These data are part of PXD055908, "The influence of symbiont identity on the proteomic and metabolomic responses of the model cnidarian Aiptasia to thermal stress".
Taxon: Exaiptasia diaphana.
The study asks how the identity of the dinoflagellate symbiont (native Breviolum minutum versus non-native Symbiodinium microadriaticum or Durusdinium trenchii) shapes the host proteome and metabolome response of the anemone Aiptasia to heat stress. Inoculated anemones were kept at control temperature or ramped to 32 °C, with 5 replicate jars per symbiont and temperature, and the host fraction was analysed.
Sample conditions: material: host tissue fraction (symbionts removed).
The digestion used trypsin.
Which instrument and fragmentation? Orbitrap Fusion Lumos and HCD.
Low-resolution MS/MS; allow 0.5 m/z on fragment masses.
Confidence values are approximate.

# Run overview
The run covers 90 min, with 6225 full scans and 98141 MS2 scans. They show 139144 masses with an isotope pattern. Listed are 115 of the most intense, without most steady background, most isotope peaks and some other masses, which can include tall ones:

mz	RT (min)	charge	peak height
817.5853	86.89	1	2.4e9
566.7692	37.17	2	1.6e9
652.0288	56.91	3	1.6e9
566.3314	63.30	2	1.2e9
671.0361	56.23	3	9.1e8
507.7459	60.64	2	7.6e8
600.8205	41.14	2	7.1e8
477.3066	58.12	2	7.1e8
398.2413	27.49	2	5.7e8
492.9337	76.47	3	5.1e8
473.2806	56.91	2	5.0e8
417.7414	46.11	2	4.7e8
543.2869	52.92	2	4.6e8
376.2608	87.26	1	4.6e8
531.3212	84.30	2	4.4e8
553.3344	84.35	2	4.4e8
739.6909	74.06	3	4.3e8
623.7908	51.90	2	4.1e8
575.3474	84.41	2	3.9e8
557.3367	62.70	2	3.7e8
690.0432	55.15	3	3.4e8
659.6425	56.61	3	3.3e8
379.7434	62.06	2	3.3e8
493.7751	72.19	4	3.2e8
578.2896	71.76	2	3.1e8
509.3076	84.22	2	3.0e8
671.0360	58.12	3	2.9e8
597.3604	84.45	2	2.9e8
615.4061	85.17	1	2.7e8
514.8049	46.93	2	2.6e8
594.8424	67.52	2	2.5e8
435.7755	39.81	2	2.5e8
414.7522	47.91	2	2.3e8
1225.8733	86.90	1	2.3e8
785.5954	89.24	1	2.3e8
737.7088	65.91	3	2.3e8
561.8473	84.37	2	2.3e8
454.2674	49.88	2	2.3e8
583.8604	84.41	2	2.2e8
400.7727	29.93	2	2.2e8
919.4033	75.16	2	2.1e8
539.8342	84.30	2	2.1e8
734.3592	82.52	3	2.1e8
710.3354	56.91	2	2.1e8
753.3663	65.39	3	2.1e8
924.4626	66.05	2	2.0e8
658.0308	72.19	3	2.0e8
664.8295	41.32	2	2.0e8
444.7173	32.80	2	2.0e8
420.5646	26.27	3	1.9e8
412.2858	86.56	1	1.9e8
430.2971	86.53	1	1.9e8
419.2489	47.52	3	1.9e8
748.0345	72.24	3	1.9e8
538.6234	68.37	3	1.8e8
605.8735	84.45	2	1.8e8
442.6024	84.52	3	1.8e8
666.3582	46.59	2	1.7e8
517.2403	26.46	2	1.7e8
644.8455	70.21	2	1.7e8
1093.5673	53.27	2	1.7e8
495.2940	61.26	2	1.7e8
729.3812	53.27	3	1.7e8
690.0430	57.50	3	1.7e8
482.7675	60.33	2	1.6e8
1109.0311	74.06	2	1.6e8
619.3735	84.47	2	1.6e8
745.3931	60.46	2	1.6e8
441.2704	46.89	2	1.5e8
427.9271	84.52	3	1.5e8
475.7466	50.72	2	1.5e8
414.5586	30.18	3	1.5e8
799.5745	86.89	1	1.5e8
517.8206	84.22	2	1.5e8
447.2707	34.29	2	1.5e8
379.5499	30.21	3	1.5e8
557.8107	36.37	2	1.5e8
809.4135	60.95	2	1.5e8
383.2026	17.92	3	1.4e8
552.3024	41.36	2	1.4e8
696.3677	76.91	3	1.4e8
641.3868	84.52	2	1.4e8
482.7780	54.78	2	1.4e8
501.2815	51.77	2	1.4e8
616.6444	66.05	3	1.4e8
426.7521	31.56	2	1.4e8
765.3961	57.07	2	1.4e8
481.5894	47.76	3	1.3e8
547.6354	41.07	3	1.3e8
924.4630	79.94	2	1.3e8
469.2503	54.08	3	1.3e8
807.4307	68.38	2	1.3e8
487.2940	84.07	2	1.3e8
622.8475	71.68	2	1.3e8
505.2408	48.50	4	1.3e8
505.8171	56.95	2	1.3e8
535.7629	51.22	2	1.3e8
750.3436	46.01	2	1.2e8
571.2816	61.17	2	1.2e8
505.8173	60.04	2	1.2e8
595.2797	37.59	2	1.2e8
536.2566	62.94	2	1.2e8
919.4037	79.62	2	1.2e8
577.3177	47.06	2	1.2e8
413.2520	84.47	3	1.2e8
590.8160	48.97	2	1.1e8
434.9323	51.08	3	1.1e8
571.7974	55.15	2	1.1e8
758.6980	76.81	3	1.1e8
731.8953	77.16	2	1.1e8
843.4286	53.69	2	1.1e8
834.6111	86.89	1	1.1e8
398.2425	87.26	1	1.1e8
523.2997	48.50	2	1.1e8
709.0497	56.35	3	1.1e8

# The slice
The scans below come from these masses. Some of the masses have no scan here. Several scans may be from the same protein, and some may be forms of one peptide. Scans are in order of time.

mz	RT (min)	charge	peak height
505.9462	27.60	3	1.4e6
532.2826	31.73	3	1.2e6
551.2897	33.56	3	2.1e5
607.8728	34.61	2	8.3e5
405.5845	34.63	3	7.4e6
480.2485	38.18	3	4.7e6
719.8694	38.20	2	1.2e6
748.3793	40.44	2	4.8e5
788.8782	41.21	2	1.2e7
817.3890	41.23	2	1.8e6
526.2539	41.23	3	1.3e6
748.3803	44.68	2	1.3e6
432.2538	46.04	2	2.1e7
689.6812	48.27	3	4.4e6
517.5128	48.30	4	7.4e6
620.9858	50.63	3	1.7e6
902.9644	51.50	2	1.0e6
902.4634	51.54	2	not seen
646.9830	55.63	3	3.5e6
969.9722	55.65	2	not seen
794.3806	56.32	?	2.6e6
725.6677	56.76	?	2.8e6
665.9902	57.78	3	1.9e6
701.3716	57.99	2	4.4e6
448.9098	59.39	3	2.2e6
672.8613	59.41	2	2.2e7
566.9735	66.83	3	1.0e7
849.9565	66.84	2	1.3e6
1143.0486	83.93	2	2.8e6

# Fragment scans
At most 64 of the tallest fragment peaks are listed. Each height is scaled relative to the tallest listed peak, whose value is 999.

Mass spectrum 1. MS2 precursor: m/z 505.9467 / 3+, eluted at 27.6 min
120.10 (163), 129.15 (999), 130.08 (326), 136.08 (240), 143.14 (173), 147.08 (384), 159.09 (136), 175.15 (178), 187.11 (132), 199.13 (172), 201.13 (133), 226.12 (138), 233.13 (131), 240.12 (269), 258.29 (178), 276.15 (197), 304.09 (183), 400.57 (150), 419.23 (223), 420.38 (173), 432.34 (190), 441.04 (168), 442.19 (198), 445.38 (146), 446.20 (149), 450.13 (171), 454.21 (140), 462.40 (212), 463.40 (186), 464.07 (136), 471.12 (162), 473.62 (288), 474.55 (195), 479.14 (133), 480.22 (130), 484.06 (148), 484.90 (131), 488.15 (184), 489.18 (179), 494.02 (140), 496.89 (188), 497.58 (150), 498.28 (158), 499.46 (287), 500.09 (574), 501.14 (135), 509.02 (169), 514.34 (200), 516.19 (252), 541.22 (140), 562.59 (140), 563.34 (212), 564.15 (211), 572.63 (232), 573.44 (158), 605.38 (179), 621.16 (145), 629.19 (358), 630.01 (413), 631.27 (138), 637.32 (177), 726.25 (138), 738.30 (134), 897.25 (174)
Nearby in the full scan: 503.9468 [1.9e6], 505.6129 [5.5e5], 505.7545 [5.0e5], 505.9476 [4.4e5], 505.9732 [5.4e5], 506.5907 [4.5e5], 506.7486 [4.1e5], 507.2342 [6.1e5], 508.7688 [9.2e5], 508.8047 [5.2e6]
Ions assigned:
y1 +K 147.08
y4 +DLL 488.15
y8++ 509.02
y10++ +LQ 629.19
b8++ 514.34
y1-H2O 129.15
b2-H2O 240.12
Match: EKLQEENRDLLK at M+1 0.80
From: Uncharacterized protein (A0A913XQA7), if the peptide is right

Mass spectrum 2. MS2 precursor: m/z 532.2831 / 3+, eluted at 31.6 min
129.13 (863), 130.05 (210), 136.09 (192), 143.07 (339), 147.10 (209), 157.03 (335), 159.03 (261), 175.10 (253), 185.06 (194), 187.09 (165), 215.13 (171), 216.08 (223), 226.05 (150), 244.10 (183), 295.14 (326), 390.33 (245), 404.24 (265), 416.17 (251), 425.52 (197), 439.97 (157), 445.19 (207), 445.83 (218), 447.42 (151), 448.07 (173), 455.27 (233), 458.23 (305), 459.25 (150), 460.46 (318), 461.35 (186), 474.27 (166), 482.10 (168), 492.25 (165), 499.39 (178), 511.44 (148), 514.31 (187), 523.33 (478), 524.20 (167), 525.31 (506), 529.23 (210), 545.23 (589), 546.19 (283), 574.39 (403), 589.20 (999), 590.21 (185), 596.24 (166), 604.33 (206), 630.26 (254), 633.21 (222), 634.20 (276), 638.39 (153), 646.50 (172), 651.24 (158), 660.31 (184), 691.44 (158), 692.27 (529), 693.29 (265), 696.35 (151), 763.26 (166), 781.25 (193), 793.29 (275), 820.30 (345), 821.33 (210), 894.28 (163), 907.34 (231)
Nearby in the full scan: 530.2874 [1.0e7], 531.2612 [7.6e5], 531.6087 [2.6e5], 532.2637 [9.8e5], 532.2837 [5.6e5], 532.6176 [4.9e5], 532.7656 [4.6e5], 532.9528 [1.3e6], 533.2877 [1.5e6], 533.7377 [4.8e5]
Ions assigned:
y1 +R 175.10
y3 +LQ 416.17
y4 +L 529.23
y5 +T 630.26
b7 894.28
y1-H2O 157.03
b5-H2O 633.21
b5-NH3 634.20
a1 129.13
b5 or y11++ 651.24
Match: RHLEDENATLLQR 0.98
From: Uncharacterized protein (A0A913XQA7)

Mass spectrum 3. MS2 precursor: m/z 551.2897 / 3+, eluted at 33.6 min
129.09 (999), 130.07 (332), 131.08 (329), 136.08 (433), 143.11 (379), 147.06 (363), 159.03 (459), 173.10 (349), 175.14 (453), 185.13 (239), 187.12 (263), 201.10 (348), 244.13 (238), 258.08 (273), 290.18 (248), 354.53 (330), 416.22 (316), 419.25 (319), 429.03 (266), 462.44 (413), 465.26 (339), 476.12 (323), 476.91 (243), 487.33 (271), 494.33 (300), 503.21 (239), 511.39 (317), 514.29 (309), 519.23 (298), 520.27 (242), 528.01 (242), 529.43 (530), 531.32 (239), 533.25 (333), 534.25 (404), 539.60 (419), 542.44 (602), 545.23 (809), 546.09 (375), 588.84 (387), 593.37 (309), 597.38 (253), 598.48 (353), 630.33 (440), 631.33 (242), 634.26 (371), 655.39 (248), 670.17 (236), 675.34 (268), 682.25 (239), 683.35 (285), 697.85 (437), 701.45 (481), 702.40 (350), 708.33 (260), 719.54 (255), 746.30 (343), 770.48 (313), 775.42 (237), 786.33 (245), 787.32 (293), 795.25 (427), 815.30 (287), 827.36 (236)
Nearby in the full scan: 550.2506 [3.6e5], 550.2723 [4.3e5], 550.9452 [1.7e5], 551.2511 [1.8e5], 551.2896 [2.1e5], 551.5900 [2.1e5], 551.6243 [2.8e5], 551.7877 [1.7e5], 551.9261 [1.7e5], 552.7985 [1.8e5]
Ions assigned:
y1 +R 175.14
y3 +LQ 416.22
y4 +L 529.43
y5 +T 630.33
y6 +A 701.45
y7 +N 815.30
b4 593.37
b5 +D 708.33
b6++ +E 419.25
b7++ +N 476.12
b11++ 675.34
a1 129.09
y5 iso1 631.33
Match: RH[Carbamidomethyl]LEDENATLLQR 0.45 or RHLE[Carbamidomethyl]DENATLLQR 0.25 or [Carbamidomethyl]-RHLEDENATLLQR 0.10 or RHLED[Carbamidomethyl]ENATLLQR 0.05
These differ only in where the modification sits.
From: Uncharacterized protein (A0A913XQA7)

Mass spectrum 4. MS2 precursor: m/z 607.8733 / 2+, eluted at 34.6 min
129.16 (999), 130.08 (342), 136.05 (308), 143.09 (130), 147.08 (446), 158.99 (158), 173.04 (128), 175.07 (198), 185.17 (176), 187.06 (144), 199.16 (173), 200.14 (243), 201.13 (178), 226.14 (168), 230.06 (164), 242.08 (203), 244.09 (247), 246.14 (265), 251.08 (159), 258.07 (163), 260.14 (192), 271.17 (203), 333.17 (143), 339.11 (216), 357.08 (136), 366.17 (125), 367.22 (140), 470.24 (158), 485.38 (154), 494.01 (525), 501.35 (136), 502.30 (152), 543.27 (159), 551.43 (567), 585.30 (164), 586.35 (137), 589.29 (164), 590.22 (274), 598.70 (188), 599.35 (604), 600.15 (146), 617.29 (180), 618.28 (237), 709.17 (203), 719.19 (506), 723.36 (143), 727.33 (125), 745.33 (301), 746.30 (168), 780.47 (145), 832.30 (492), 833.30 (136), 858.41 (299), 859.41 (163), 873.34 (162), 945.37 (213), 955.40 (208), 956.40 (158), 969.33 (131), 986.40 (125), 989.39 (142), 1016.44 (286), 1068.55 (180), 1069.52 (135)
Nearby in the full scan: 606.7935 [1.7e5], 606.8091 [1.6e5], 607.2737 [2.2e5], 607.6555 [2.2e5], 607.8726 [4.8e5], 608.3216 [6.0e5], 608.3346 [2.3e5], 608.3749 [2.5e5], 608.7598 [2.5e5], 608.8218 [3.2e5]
Ions assigned:
y1 +K 147.08
y2 +L 260.14
y4 +EL 502.30
y5 +D 617.29
y6 +K 745.33
y7 +L 858.41
y8 +K 986.40
y8++ 494.01
y9++ +D 551.43
b3 +IDK 357.08
b4 +L 470.24
b8 955.40
b9 +L 1068.55
y2-H2O 242.08
y6-H2O 727.33
b3-H2O 339.11
precursor-H2O++ 598.70
y6 iso1 746.30
y7 iso1 859.41
b8 iso1 956.40
b9 iso1 1069.52
Match: IDKLKDELLK 0.99
From: Uncharacterized protein (A0A913XQA7)

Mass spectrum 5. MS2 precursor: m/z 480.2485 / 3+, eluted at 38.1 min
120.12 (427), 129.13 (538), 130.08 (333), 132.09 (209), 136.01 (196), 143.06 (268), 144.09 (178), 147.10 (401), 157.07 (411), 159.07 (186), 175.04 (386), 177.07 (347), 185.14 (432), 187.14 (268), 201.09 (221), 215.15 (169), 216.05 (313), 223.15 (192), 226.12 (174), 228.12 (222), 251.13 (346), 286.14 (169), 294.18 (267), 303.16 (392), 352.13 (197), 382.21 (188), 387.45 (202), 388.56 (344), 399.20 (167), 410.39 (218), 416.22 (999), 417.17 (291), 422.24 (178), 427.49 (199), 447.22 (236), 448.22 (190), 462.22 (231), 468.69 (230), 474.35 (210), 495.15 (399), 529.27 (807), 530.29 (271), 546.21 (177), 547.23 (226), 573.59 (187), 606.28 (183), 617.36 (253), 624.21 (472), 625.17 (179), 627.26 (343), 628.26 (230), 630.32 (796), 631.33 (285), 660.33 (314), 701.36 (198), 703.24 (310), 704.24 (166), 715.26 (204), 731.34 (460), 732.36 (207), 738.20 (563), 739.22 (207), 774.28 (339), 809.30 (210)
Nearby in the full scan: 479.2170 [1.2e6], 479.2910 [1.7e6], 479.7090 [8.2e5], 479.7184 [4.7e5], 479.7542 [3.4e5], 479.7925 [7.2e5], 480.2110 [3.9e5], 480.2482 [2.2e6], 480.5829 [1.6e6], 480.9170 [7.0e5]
Compared with scan 2, this peptide measures about 156.10 Da lighter. Shared peaks include scan 2's y1, y3, y4 and y5. Shifted by that mass: scan 2's b7 to 738.20 (b6 here).
Ions assigned:
y1 +R 175.04
y2 +Q 303.16
y3 +L 416.22
y4 +L 529.27
y5 +T 630.32
y6 +A 701.36
b2 +HL 251.13
b4 +ED 495.15
b5 +E 624.21
b6 +N 738.20
b7 +A 809.30
y1-H2O 157.07
a2 223.15
a3 352.13
y3-NH3 or y7-H2O++ 399.20
precursor-H2O+++ 474.35
y3 iso1 417.17
b5 iso1 625.17
y5 iso1 631.33
b6 iso1 739.22
Match: HLEDENATLLQR 0.99
From: Uncharacterized protein (A0A913XQA7)

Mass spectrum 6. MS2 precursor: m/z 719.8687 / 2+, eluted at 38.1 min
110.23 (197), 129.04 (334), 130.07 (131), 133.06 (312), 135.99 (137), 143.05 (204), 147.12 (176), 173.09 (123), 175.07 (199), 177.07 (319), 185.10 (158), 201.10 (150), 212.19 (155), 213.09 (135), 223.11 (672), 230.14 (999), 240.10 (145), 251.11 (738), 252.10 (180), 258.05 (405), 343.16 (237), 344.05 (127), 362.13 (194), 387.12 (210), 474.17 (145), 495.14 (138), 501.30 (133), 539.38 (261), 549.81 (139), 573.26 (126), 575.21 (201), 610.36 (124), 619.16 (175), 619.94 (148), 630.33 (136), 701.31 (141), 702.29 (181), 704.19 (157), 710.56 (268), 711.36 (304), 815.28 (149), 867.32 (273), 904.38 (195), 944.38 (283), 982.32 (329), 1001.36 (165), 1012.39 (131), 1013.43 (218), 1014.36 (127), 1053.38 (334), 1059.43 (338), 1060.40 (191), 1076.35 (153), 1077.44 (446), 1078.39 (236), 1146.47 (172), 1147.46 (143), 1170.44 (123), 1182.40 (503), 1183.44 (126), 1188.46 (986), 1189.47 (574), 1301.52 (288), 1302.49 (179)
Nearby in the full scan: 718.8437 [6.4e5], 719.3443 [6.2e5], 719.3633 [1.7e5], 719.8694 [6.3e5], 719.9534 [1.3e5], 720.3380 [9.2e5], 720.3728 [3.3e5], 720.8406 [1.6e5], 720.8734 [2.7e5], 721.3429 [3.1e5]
Same neutral mass as scan 5, in a different charge state and at about the same time. Shared peaks include scan 5's b2, b4, y1, y5 and y6.
Ions assigned:
y1 +R 175.07
y5 630.33
y6 +A 701.31
y7 +N 815.28
y8 +E 944.38
y9 +D 1059.43
y10 +E 1188.46
y11 +L 1301.52
b2 +HL 251.11
b4 +ED 495.14
y10-H2O 1170.44
b3-H2O 362.13
a2 223.11
y9 iso1 1060.40
y10 iso1 1189.47
y11 iso1 1302.49
Match: HLEDENATLLQR 0.99
From: Uncharacterized protein (A0A913XQA7)

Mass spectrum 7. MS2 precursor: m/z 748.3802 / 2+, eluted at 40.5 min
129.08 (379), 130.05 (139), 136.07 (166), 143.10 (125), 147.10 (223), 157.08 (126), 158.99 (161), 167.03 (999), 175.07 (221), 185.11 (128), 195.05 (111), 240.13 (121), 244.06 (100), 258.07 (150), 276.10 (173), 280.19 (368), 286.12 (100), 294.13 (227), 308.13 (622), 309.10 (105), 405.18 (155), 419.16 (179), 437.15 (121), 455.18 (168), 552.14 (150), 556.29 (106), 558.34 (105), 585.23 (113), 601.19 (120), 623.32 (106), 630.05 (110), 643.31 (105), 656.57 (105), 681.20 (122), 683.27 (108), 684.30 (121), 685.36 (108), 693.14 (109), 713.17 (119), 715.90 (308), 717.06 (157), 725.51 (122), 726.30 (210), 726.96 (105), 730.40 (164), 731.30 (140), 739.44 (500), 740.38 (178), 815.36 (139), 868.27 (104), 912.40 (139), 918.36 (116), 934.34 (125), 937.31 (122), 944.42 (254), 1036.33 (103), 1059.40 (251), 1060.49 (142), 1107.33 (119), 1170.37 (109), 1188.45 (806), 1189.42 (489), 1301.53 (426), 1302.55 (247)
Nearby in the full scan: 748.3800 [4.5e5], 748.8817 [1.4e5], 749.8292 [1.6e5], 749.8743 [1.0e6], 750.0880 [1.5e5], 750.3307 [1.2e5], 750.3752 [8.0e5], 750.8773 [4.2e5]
Compared with scan 5, this peptide measures about 57.02 Da heavier. The peaks in common include scan 5's y1. Shifted by that mass: scan 5's b2 to 308.13, b4 to 552.14, b5 to 681.20.
Ions assigned:
y1 +R 175.07
y7 815.36
y8 +E 944.42
y9 +D 1059.40
y10 +E 1188.45
y11 +L 1301.53
b2 +H[Carbamidomethyl]L 308.13
b3 +E 437.15
b4 +D 552.14
b5 +E 681.20
y1-H2O 157.08
y6-NH3 684.30
b3-H2O 419.16
a1 167.03
a2 280.19
precursor-H2O++ 739.44
y9 iso1 1060.49
y10 iso1 1189.42
y11 iso1 1302.55
Match: H[Carbamidomethyl]LEDENATLLQR 0.75 or [Carbamidomethyl]-HLEDENATLLQR 0.15
These differ only in where the modification sits.
From: Uncharacterized protein (A0A913XQA7)

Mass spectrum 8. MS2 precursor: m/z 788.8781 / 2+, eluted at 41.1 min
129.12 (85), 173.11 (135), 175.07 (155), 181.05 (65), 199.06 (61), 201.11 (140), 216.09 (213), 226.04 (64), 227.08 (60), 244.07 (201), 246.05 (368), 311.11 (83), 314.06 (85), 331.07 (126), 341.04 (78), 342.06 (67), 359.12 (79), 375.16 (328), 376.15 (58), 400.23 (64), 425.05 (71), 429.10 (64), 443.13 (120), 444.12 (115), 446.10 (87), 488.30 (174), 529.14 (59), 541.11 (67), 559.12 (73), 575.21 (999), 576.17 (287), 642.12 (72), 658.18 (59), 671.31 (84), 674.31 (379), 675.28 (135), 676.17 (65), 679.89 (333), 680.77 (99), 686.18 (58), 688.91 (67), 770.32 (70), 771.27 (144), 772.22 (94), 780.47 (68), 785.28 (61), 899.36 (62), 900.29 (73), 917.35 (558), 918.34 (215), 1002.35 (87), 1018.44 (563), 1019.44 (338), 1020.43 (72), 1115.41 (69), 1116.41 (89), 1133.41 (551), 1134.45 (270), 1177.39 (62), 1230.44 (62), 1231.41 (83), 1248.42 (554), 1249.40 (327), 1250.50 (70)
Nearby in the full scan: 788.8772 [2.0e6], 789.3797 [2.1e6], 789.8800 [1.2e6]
Ions assigned:
y1 +R 175.07
y2 +A 246.05
y3 +E 375.16
y4 +I 488.30
y5 +S 575.21
y6 +V 674.31
y8 +EN 917.35
y9 +T 1018.44
y10 +D 1133.41
y11 +D 1248.42
y12++ +Q 688.91
b2 +LS 201.11
b4 +QD 444.12
b5 +D 559.12
b9 1002.35
y7-H2O 770.32
y8-H2O 899.36
y8-NH3 900.29
y10-H2O 1115.41
y10-NH3 1116.41
y11-H2O 1230.44
y11-NH3 1231.41
y12-H2O++ 679.89
b3-H2O 311.11
b5-H2O 541.11
b6-H2O 642.12
a2 173.11
b7-H2O or y7-NH3 771.27
y3 iso1 376.15
y5 iso1 576.17
y6 iso1 675.28
y8 iso1 918.34
y9 iso1 1019.44
y10 iso1 1134.45
y11 iso1 1249.40
Match: LSQDDTENVSIEAR 0.99
From: Uncharacterized protein (A0A913XQA7)

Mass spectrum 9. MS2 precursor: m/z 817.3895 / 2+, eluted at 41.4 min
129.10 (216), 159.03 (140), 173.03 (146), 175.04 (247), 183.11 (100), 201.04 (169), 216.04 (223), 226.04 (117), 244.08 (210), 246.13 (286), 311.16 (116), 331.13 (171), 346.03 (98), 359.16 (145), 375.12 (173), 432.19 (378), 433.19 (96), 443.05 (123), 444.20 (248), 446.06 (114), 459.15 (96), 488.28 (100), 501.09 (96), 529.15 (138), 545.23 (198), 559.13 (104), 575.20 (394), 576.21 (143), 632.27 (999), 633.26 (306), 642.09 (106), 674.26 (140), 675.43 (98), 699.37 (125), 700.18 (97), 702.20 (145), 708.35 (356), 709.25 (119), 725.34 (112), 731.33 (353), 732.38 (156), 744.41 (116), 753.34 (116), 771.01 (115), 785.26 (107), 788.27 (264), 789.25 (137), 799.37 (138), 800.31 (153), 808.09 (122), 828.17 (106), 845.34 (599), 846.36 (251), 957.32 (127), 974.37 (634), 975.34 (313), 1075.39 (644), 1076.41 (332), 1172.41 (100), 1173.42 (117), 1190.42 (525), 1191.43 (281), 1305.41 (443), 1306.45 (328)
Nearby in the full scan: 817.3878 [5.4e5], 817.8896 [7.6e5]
Relative to scan 8, the neutral mass is about 57.02 Da heavier. Recurring here: that scan's b2, b4, b5, y1 and y2. Shifted by that mass: scan 8's y3 to 432.19, y4 to 545.23, y5 to 632.27, y6 to 731.33, y8 to 974.37.
Ions assigned:
y1 +R 175.04
y2 +A 246.13
y3 +E[Carbamidomethyl] 432.19
y4 +I 545.23
y5 +S 632.27
y6 +V 731.33
y7 +N 845.34
y8 +E 974.37
y9 +T 1075.39
y10 +D 1190.42
y11 +D 1305.41
b2 +LS 201.04
b4 +QD 444.20
b5 +D 559.13
y10-NH3 1173.42
y12-H2O++ 708.35
b2-H2O 183.11
b3-H2O 311.16
a2 173.03
y3 iso1 433.19
y5 iso1 633.26
y6 iso1 732.38
y7 iso1 846.36
y8 iso1 975.34
y9 iso1 1076.41
y10 iso1 1191.43
y11 iso1 1306.45
Match: LSQDDTENVSIE[Carbamidomethyl]AR 0.55 or LSQDDTE[Carbamidomethyl]NVSIEAR 0.15
These differ only in where the modification sits.
From: Uncharacterized protein (A0A913XQA7), if the peptide is right

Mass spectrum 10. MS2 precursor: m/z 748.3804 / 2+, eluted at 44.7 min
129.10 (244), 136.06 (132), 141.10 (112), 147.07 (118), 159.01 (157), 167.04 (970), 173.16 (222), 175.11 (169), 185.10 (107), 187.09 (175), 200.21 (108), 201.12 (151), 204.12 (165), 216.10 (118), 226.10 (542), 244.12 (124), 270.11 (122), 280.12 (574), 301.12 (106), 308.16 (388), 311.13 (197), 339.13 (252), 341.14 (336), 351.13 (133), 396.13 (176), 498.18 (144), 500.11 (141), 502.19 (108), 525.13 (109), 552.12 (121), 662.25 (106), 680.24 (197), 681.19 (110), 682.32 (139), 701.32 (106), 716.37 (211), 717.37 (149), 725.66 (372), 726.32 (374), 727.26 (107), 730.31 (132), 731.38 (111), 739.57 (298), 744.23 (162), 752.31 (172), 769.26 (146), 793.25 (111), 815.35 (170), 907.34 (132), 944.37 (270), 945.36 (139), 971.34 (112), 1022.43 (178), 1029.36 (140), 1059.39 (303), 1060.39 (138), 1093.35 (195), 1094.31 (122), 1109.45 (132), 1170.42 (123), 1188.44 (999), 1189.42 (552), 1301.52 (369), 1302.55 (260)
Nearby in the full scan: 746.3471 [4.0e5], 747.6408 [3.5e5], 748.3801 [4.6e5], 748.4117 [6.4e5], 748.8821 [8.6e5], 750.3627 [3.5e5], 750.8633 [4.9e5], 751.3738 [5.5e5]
Relative to scan 5, the neutral mass is about 57.02 Da heavier. Recurring here: scan 5's y1 and y6. Shifted by that mass: scan 5's b2 to 308.16, b4 to 552.12, b5 to 681.19.
Ions assigned:
y1 +R 175.11
y6 701.32
y6++ 351.13
y7 +N 815.35
y8 +E 944.37
y9 +D 1059.39
y10 +E 1188.44
y11 +L 1301.52
b2 +H[Carbamidomethyl]L 308.16
b4 +ED 552.12
b5 +E 681.19
y10-H2O 1170.42
a1 167.04
a2 280.12
y8 iso1 945.36
y9 iso1 1060.39
y10 iso1 1189.42
y11 iso1 1302.55
Match: H[Carbamidomethyl]LEDENATLLQR 0.70 or [Carbamidomethyl]-HLEDENATLLQR 0.05
These differ only in where the modification sits.
From: Uncharacterized protein (A0A913XQA7), if the peptide is right

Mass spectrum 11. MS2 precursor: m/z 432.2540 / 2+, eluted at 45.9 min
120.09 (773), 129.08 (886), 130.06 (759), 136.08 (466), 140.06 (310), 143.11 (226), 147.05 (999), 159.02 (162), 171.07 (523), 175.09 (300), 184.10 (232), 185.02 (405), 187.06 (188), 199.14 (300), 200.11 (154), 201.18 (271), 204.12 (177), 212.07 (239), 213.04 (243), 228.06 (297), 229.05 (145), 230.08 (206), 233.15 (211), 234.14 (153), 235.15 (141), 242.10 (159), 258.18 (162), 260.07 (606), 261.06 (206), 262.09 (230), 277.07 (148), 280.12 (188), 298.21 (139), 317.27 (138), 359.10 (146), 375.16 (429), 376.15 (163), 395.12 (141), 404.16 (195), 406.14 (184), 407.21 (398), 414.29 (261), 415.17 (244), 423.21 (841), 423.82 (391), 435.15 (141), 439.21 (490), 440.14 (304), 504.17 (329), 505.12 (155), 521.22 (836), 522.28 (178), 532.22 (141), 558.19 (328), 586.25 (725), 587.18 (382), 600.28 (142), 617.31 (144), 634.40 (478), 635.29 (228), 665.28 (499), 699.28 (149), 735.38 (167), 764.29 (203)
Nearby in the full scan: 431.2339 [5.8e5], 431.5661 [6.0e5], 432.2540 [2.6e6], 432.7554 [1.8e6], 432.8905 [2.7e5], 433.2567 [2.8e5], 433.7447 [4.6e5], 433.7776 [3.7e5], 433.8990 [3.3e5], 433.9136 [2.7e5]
Ions assigned:
y1 +K 147.05
y2 +L 260.07
y3 +F 407.21
y4 +N 521.22
y5 +I 634.40
y6 +T 735.38
b2 +QT 230.08
y1-H2O 129.08
y2-H2O 242.10
y5-NH3 617.31
b2-H2O 212.07
b2-NH3 213.04
b4-H2O 439.21
b5-H2O 586.25
b6-H2O 699.28
precursor-H2O++ 423.21
imm. F 120.09
y4 iso1 522.28
y5 iso1 635.29
Match: QTINFLK 0.95
From: Uncharacterized protein (A0A913XQA7)

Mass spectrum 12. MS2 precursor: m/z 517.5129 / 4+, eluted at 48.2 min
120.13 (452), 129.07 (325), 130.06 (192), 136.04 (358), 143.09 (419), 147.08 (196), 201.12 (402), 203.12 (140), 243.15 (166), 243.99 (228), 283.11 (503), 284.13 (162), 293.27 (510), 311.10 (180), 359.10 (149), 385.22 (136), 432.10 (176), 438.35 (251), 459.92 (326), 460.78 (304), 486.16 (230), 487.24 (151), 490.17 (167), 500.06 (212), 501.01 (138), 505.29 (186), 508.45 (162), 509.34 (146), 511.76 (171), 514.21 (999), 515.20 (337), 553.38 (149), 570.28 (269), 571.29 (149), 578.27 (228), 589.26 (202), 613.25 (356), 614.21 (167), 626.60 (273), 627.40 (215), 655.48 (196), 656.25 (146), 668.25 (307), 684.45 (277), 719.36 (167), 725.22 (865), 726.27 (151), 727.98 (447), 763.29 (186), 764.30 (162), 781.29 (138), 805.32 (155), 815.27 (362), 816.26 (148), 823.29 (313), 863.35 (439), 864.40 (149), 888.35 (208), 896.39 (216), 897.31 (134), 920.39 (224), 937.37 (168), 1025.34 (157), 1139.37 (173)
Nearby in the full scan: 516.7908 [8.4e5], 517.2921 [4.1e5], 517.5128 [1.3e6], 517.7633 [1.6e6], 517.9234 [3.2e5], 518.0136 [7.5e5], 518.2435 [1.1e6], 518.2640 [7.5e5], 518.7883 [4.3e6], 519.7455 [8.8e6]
Ions assigned:
y1 +K 147.08
y4 +ETK 505.29
y5 +Y 668.25
y6 +L 781.29
y7 +D 896.39
y8 +E 1025.34
y9 +N 1139.37
y9++ 570.28
y10++ +L 626.60
y11++ +D 684.45
y12++ +S 727.98
b3 +LRD 385.22
b4 +E 514.21
b5 +V 613.25
b7 +SD 815.27
y1-H2O 129.07
y3-NH3 359.10
y6-H2O 763.29
imm. Y 136.04
b4 iso1 515.20
b5 iso1 614.21
b7 iso1 816.26
y7 iso1 897.31
Match: LRDEVSDLNEDLYETKK 0.99
From: Uncharacterized protein (A0A913XQA7)

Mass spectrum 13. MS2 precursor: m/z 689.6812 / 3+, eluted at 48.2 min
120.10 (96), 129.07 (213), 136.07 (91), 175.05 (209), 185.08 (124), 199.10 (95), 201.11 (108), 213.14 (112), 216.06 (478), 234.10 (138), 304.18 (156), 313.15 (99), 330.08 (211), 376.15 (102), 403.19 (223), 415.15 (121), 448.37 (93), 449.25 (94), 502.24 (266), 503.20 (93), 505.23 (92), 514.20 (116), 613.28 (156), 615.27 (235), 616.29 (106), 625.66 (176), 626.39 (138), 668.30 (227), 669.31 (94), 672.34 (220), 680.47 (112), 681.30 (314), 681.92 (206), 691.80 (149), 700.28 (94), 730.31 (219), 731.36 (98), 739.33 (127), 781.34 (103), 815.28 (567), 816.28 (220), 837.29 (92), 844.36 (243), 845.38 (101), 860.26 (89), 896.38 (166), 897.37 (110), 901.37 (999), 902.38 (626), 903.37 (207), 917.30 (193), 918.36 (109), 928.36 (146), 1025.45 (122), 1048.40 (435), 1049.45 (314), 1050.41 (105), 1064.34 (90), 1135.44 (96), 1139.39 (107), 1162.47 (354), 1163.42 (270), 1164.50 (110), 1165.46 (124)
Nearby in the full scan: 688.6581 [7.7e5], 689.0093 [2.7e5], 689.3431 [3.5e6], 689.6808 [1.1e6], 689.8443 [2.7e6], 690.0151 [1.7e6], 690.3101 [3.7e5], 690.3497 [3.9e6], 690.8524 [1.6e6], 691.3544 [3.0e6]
The same neutral mass as scan 12, in a different charge state and at about the same time. The peaks in common include scan 12's b5, b7, y4, y5, y6, y7, y8 and y9.
Ions assigned:
y3 +TKK 376.15
y4 +E 505.23
y5 +Y 668.30
y6 +L 781.34
y7 +D 896.38
y8 +E 1025.45
y9 +N 1139.39
b4 514.20
b5 +V 613.28
b7 +SD 815.28
b8 +L 928.36
y1-H2O 129.07
a6 672.34
b6 or b12++ 700.28
imm. Y 136.07
y5 iso1 669.31
b7 iso1 816.28
y7 iso1 897.37
Match: LRDEVSDLNEDLYETKK 0.99
From: Uncharacterized protein (A0A913XQA7)

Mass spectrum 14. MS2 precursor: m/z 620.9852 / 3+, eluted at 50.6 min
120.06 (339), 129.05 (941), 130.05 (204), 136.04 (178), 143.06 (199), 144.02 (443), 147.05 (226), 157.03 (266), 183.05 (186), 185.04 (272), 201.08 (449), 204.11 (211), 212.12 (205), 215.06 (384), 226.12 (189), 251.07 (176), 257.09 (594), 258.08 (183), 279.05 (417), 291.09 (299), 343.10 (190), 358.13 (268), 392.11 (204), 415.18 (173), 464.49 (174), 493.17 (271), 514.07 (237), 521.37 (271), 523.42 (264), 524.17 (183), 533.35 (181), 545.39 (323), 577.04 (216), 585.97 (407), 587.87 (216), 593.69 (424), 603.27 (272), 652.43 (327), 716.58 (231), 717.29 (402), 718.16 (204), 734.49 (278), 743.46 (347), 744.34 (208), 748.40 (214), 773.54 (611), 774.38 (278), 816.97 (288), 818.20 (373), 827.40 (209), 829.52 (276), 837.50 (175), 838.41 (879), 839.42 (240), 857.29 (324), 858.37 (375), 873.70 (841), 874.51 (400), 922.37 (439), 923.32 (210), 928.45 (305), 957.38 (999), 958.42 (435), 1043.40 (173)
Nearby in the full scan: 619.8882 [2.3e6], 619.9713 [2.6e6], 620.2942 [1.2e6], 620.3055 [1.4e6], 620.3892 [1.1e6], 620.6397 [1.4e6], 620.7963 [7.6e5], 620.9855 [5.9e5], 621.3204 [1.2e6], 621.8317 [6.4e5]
Ions assigned:
y1 +K 147.05
y2 +G 204.11
y8 827.40
y9 +T 928.45
y10++ +L 521.37
y11++ +E 585.97
y13++ +E[Carbamidomethyl]E 743.46
y14++ +M[Oxidation] 816.97
b14++ 829.52
b15++ +G 858.37
y1-H2O 129.05
y11-H2O++ 577.04
b3-H2O 358.13
a2 201.08
Match: EVM[Oxidation]E[Carbamidomethyl]EELTSLRPAVGK 0.35 or EVM[Oxidation]EE[Carbamidomethyl]ELTSLRPAVGK 0.30 or EVM[Oxidation]EEE[Carbamidomethyl]LTSLRPAVGK 0.05
These differ only in where the modification sits.
From: Uncharacterized protein (A0A913XQA7), if the peptide is right

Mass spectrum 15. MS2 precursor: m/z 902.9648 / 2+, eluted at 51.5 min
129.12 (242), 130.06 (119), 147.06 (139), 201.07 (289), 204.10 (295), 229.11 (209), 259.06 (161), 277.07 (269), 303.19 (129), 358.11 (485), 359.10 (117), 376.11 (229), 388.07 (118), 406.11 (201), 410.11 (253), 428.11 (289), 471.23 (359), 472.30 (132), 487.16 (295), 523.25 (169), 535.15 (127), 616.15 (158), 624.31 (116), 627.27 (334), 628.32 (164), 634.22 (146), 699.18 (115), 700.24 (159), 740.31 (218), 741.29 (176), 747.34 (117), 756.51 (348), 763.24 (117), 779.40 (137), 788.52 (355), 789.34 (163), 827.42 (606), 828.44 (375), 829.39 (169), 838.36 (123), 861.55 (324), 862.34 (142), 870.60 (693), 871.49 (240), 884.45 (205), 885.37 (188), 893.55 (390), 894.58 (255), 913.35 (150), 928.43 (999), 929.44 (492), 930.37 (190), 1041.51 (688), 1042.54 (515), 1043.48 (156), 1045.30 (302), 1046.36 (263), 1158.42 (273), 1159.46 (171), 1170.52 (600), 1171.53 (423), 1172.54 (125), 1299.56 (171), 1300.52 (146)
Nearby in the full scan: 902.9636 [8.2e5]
Ions assigned:
y1 +K 147.06
y2 +G 204.10
y3 +V 303.19
y5 +PA 471.23
y6 +R 627.27
y7 +L 740.31
y8 +S 827.42
y9 +T 928.43
y10 +L 1041.51
y11 +E 1170.52
y12 +E 1299.56
y14++ +M[Oxidation]E 788.52
b2 +EV 229.11
b3 +M[Oxidation] 376.11
b5 +EE 634.22
b6 +E 763.24
b3-H2O 358.11
b4-H2O 487.16
b5-H2O 616.15
a2 201.07
precursor-H2O++ 893.55
b3-H2O iso1 359.10
y5 iso1 472.30
y6 iso1 628.32
y8 iso1 828.44
y9 iso1 929.44
y10 iso1 1042.54
y11 iso1 1171.53
y12 iso1 1300.52
Match: EVM[Oxidation]EEELTSLRPAVGK at M+1 0.99
From: Uncharacterized protein (A0A913XQA7)

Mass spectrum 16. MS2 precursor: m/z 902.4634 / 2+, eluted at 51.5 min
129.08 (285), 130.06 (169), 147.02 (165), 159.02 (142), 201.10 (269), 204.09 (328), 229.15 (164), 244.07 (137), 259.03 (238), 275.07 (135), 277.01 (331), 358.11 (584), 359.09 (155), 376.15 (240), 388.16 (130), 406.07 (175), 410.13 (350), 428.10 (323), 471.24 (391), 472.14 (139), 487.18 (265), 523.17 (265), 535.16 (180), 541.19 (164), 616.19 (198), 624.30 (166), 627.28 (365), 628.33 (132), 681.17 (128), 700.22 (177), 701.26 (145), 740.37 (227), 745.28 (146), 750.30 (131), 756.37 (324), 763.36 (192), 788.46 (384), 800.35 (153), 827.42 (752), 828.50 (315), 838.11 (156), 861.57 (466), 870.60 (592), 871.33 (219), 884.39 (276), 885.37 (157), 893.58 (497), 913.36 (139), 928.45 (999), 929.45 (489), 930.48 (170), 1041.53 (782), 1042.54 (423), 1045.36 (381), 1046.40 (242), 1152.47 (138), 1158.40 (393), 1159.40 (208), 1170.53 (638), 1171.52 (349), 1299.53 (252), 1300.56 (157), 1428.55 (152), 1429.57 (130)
Ions assigned:
y1 +K 147.02
y2 +G 204.09
y5 +PAV 471.24
y6 +R 627.28
y7 +L 740.37
y8 +S 827.42
y9 +T 928.45
y10 +L 1041.53
y11 +E 1170.53
y12 +E 1299.53
y13 +E 1428.55
y14++ +M[Oxidation] 788.46
y15++ +V 838.11
b2 +EV 229.15
b3 +M[Oxidation] 376.15
y1-H2O 129.08
b3-H2O 358.11
b4-H2O 487.18
b5-H2O 616.19
b6-H2O 745.28
a2 201.10
precursor-H2O++ 893.58
b3-H2O iso1 359.09
y5 iso1 472.14
y6 iso1 628.33
y8 iso1 828.50
y9 iso1 929.45
y10 iso1 1042.54
y11 iso1 1171.52
y12 iso1 1300.56
y13 iso1 1429.57
Match: EVM[Oxidation]EEELTSLRPAVGK 0.99
From: Uncharacterized protein (A0A913XQA7)

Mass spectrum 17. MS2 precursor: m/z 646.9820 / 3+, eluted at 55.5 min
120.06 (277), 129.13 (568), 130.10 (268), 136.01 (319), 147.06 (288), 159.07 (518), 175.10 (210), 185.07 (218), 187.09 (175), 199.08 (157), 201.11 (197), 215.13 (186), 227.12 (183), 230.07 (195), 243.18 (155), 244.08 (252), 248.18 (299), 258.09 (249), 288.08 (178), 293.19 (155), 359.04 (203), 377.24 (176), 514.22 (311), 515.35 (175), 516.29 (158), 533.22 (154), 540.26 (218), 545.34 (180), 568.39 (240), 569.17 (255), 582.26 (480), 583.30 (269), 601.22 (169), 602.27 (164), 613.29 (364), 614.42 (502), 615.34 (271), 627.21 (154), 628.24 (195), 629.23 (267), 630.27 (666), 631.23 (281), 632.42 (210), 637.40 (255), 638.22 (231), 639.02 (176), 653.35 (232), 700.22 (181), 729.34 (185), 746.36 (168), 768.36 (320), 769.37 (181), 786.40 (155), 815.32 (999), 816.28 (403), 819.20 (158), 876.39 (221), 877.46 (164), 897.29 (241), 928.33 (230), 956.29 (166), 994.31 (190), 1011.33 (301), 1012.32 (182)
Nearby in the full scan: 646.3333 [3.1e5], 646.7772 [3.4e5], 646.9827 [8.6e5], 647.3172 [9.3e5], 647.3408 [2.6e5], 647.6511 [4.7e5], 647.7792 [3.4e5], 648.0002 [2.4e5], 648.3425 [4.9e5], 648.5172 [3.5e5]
Compared with scan 13, this peptide measures about 128.10 Da lighter. The peaks in common include that scan's b4, b5 and b7. Shifted by that mass: scan 13's y3 to 248.18 (y2 here), y4 to 377.24 (y3 here), y5 to 540.26 (y4 here), y6 to 653.35 (y5 here), y7 to 768.36 (y6 here).
Ions assigned:
y1 +K 147.06
y2 +T 248.18
y3 +E 377.24
y4 +Y 540.26
y5 +L 653.35
y6 +D 768.36
y7 +E 897.29
y8 +N 1011.33
b4 514.22
b5 +V 613.29
b7 +SD 815.32
y1-H2O 129.13
y2-H2O 230.07
b6 or b12++ 700.22
imm. Y 136.01
y6 iso1 769.37
b7 iso1 816.28
y8 iso1 1012.32
Match: LRDEVSDLNEDLYETK 0.99
From: Uncharacterized protein (A0A913XQA7)

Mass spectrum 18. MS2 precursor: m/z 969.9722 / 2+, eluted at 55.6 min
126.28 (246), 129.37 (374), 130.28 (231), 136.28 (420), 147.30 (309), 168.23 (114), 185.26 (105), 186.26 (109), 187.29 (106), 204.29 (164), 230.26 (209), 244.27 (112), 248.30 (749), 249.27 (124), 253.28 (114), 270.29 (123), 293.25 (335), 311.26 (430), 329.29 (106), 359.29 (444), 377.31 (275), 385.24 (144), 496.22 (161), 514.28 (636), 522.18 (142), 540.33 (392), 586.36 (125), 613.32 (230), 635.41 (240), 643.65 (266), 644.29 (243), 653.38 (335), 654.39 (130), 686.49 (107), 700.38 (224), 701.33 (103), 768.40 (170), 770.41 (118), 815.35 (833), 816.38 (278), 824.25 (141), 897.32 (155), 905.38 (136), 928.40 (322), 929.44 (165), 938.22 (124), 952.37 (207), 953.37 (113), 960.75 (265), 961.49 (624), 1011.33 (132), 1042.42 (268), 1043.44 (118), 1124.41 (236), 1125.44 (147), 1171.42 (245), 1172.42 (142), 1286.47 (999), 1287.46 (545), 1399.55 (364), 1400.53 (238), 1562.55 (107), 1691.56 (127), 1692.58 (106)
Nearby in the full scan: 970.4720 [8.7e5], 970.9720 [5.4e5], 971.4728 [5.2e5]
Same neutral mass as scan 17, at another charge and at about the same time. Recurring here: scan 17's y1, y2, y3, y4, y5, y6, y7 and y8.
Ions assigned:
y1 +K 147.30
y2 +T 248.30
y3 +E 377.31
y4 +Y 540.33
y5 +L 653.38
y6 +D 768.40
y7 +E 897.32
y8 +N 1011.33
y9 +L 1124.41
b2 +LR 270.29
b3 +D 385.24
b4 +E 514.28
b5 +V 613.32
b6 +S 700.38
b7 +D 815.35
b8 +L 928.40
b9 +N 1042.42
b10 +E 1171.42
b10++ 586.36
b11 +D 1286.47
b12 +L 1399.55
b13 +Y 1562.55
b14 +E 1691.56
y2-H2O 230.26
b2-NH3 253.28
b4-H2O 496.22
y4-H2O or b9++ 522.18
imm. Y 136.28
y5 iso1 654.39
b6 iso1 701.33
b7 iso1 816.38
b8 iso1 929.44
b9 iso1 1043.44
y9 iso1 1125.44
b10 iso1 1172.42
b11 iso1 1287.46
b12 iso1 1400.53
b14 iso1 1692.58
Match: LRDEVSDLNEDLYETK 0.99
From: Uncharacterized protein (A0A913XQA7)

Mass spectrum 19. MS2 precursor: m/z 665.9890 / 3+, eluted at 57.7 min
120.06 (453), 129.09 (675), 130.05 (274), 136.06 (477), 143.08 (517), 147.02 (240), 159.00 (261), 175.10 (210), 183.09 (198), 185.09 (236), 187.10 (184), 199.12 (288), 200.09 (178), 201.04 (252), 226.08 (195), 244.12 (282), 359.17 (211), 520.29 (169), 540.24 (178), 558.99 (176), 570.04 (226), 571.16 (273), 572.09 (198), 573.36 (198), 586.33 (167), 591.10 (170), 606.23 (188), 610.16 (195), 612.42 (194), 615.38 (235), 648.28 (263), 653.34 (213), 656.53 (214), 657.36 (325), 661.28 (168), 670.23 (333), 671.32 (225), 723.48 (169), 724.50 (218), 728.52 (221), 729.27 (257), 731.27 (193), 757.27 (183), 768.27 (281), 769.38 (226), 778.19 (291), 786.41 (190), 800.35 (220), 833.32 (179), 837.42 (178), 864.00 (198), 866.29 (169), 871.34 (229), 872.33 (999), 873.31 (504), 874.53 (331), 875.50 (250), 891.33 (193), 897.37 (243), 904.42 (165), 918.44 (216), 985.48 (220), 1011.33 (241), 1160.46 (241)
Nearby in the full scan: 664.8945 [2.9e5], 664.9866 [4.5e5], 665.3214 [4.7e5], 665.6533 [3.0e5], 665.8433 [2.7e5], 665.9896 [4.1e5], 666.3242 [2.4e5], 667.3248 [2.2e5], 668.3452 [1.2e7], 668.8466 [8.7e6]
Ions assigned:
y1 +K 147.02
y4 +YET 540.24
y5 +L 653.34
y6 +D 768.27
y7 +E 897.37
y8 +N 1011.33
b4 571.16
b5 +V 670.23
b6 +S 757.27
b7 +D 872.33
b8 +L 985.48
y1-H2O 129.09
a1 143.08
a6 or b12++ 729.27
imm. Y 136.06
b7 iso1 873.31
Match: [Carbamidomethyl]-LRDEVSDLNEDLYETK 0.30 or LRDE[Carbamidomethyl]VSDLNEDLYETK 0.30 or LRD[Carbamidomethyl]EVSDLNEDLYETK 0.25
These differ only in where the modification sits.
From: Uncharacterized protein (A0A913XQA7)

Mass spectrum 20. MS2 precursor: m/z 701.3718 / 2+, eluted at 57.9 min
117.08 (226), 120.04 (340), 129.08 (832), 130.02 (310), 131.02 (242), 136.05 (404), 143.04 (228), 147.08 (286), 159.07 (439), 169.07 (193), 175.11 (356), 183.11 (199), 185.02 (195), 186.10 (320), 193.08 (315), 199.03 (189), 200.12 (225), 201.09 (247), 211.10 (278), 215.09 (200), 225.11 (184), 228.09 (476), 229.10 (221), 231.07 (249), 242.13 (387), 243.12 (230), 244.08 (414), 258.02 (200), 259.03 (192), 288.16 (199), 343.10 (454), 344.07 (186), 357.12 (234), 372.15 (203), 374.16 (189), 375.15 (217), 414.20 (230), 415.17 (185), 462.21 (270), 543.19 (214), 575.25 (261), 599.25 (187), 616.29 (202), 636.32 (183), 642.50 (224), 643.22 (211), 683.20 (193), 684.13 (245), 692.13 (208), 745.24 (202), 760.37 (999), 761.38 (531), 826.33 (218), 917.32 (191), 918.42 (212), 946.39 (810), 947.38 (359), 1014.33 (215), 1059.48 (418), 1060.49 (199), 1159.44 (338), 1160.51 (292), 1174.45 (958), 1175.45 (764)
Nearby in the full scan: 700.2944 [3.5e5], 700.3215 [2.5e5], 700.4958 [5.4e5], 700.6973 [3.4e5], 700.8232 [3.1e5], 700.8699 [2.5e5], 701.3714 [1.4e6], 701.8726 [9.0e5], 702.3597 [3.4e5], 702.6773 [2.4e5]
Ions assigned:
y1 +R 175.11
y2 +L 288.16
y3 +S 375.15
y4 +S 462.21
y5 +L 575.25
y7 +GQ 760.37
y8 +E[Carbamidomethyl] 946.39
y9 +L 1059.48
y10 +D 1174.45
b2 +VQ 228.09
b3 +D 343.10
y3-H2O 357.12
b2-NH3 211.10
a2 200.12
y7 iso1 761.38
y8 iso1 947.38
y9 iso1 1060.49
y10 iso1 1175.45
Match: VQDLE[Carbamidomethyl]GQLSSLR 0.75
From: Uncharacterized protein (A0A913XQA7), if the peptide is right

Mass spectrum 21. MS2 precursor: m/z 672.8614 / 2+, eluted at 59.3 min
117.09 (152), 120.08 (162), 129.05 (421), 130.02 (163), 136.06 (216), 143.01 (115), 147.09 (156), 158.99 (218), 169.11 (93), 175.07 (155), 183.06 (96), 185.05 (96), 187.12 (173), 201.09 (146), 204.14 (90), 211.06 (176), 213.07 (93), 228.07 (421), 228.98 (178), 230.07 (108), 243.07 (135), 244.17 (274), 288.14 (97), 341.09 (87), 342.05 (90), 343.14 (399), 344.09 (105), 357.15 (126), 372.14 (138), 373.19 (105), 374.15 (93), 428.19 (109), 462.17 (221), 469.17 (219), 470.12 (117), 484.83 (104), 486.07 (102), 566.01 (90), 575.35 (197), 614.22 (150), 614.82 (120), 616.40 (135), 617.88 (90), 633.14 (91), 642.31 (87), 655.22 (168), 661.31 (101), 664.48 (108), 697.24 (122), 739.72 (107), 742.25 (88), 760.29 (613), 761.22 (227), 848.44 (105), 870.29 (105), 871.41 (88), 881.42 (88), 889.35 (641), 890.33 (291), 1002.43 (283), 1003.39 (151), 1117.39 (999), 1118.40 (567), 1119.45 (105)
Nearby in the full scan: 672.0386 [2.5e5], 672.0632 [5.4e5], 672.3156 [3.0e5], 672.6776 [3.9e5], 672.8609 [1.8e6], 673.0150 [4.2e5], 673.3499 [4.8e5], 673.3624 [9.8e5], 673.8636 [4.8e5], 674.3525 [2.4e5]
Ions assigned:
y1 +R 175.07
y2 +L 288.14
y4 +SS 462.17
y5 +L 575.35
y7 +GQ 760.29
y8 +E 889.35
y9 +L 1002.43
y10 +D 1117.39
b2 +VQ 228.07
b3 +D 343.14
b6 +LEG 642.31
y3-H2O 357.15
b2-NH3 211.06
a4 428.19
a6 or y11-H2O++ 614.22
a7 or y7-H2O 742.25
y7 iso1 761.22
y8 iso1 890.33
y9 iso1 1003.39
y10 iso1 1118.40
Match: VQDLEGQLSSLR 0.99
From: Uncharacterized protein (A0A913XQA7)

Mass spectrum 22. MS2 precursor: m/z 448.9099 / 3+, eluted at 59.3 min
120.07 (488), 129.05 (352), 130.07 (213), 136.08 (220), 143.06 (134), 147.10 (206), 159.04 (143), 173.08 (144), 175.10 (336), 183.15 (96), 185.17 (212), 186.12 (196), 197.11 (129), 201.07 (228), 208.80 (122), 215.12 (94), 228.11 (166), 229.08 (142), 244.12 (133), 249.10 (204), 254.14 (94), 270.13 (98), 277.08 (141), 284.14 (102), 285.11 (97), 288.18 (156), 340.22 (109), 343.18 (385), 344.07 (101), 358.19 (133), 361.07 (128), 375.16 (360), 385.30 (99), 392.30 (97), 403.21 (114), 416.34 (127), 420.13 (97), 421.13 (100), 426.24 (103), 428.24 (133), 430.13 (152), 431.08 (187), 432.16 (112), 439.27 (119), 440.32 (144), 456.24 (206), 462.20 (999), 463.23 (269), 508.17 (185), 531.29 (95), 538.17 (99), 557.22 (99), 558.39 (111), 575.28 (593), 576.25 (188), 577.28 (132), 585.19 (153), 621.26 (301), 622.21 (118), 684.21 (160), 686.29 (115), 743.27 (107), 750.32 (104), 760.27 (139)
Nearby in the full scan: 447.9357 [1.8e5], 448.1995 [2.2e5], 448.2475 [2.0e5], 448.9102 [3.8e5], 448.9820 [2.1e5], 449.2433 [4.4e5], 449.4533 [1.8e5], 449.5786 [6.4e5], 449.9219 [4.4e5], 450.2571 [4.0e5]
The same neutral mass as scan 21, at another charge and at about the same time. Recurring here: scan 21's b2, b3, y1, y2, y4 and y5.
Ions assigned:
y1 +R 175.10
y2 +L 288.18
y3 +S 375.16
y4 +S 462.20
y5 +L 575.28
b2 +VQ 228.11
b3 +D 343.18
b4 +L 456.24
b5 +E 585.19
y2-H2O 270.13
y3-NH3 358.19
a4 428.24
y4 iso1 463.23
y5 iso1 576.25
Match: VQDLEGQLSSLR 0.99
From: Uncharacterized protein (A0A913XQA7)

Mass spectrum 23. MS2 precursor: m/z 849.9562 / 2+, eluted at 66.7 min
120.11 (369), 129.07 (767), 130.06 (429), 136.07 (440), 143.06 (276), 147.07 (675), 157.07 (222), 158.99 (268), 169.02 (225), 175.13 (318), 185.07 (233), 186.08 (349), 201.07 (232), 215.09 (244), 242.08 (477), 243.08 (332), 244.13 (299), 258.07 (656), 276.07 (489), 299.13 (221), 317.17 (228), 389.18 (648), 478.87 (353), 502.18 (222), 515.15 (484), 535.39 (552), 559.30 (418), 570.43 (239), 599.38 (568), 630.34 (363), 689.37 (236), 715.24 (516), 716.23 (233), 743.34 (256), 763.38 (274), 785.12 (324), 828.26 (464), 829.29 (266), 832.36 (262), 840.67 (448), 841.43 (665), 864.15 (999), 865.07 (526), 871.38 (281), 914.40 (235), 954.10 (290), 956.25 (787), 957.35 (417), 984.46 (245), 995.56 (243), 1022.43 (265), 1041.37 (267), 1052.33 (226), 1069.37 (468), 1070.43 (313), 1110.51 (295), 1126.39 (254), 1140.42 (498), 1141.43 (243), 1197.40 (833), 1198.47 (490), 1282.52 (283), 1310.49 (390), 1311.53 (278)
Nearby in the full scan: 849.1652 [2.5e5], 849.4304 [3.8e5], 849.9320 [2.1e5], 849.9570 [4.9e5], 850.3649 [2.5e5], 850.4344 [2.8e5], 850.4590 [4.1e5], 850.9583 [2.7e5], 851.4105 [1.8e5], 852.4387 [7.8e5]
Ions assigned:
y1 +K 147.07
y2 +E 276.07
y3 +L 389.18
y4 +L 502.18
y5 +G 559.30
y6 +A 630.34
y7 +L 743.34
y8 +Q 871.38
y9 +I 984.46
b4 515.15
b6 +AE 715.24
b7 +I 828.26
b8 +Q 956.25
b8++ 478.87
b9 +L 1069.37
b9++ 535.39
b10 +A 1140.42
b11 +G 1197.40
b11++ 599.38
b12 +L 1310.49
y1-H2O 129.07
b9-NH3 1052.33
a2 258.07
y12-NH3 or a12 1282.52
precursor-H2O++ 840.67
b6 iso1 716.23
b7 iso1 829.29
b8 iso1 957.35
b9 iso1 1070.43
b10 iso1 1141.43
b11 iso1 1198.47
b12 iso1 1311.53
Match: ERNDAEIQLAGLLEK 0.99
From: Uncharacterized protein (A0A913XQA7)

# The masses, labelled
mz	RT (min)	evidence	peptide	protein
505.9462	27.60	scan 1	EKLQEENRDLLK at M+1 (uncertain)	Uncharacterized protein (A0A913XQA7), if the peptide is right
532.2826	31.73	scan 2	RHLEDENATLLQR	Uncharacterized protein (A0A913XQA7)
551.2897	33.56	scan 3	RH[Carbamidomethyl]LEDENATLLQR (site uncertain)	Uncharacterized protein (A0A913XQA7)
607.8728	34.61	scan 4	IDKLKDELLK	Uncharacterized protein (A0A913XQA7)
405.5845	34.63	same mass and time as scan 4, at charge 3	IDKLKDELLK	Uncharacterized protein (A0A913XQA7)
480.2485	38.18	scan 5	HLEDENATLLQR	Uncharacterized protein (A0A913XQA7)
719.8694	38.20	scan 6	HLEDENATLLQR	Uncharacterized protein (A0A913XQA7)
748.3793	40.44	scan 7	H[Carbamidomethyl]LEDENATLLQR (site uncertain)	Uncharacterized protein (A0A913XQA7)
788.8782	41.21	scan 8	LSQDDTENVSIEAR	Uncharacterized protein (A0A913XQA7)
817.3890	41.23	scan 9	LSQDDTENVSIE[Carbamidomethyl]AR (uncertain)	Uncharacterized protein (A0A913XQA7), if the peptide is right
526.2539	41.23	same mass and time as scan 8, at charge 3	LSQDDTENVSIEAR	Uncharacterized protein (A0A913XQA7)
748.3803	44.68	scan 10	H[Carbamidomethyl]LEDENATLLQR (uncertain)	Uncharacterized protein (A0A913XQA7), if the peptide is right
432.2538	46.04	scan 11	QTINFLK	Uncharacterized protein (A0A913XQA7)
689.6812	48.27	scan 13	LRDEVSDLNEDLYETKK	Uncharacterized protein (A0A913XQA7)
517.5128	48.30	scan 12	LRDEVSDLNEDLYETKK	Uncharacterized protein (A0A913XQA7)
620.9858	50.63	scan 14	EVM[Oxidation]E[Carbamidomethyl]EELTSLRPAVGK (only a guess)	Uncharacterized protein (A0A913XQA7), if the peptide is right
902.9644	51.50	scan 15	EVM[Oxidation]EEELTSLRPAVGK at M+1	Uncharacterized protein (A0A913XQA7)
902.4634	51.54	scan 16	EVM[Oxidation]EEELTSLRPAVGK	Uncharacterized protein (A0A913XQA7)
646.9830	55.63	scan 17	LRDEVSDLNEDLYETK	Uncharacterized protein (A0A913XQA7)
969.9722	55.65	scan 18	LRDEVSDLNEDLYETK	Uncharacterized protein (A0A913XQA7)
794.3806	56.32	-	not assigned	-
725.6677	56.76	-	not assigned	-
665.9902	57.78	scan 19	[Carbamidomethyl]-LRDEVSDLNEDLYETK (site uncertain)	Uncharacterized protein (A0A913XQA7)
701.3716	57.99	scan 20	VQDLE[Carbamidomethyl]GQLSSLR (uncertain)	Uncharacterized protein (A0A913XQA7), if the peptide is right
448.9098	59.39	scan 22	VQDLEGQLSSLR	Uncharacterized protein (A0A913XQA7)
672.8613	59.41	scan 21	VQDLEGQLSSLR	Uncharacterized protein (A0A913XQA7)
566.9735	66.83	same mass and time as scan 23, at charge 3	ERNDAEIQLAGLLEK	Uncharacterized protein (A0A913XQA7)
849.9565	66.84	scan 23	ERNDAEIQLAGLLEK	Uncharacterized protein (A0A913XQA7)
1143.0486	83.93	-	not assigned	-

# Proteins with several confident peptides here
- Scans 2, 3, 4, 5, 6, 7, 8, 11, 12, 13, 15, 16, 17, 18, 19, 21, 22 and 23: 10 peptides of Uncharacterized protein (A0A913XQA7). These scans cover residues 450-463, 484-506, 563-579, 622-636, 661-672, 687-693 and 746-761 of its 2799 residues. Scans 1, 9, 10, 14 and 20 may belong here too.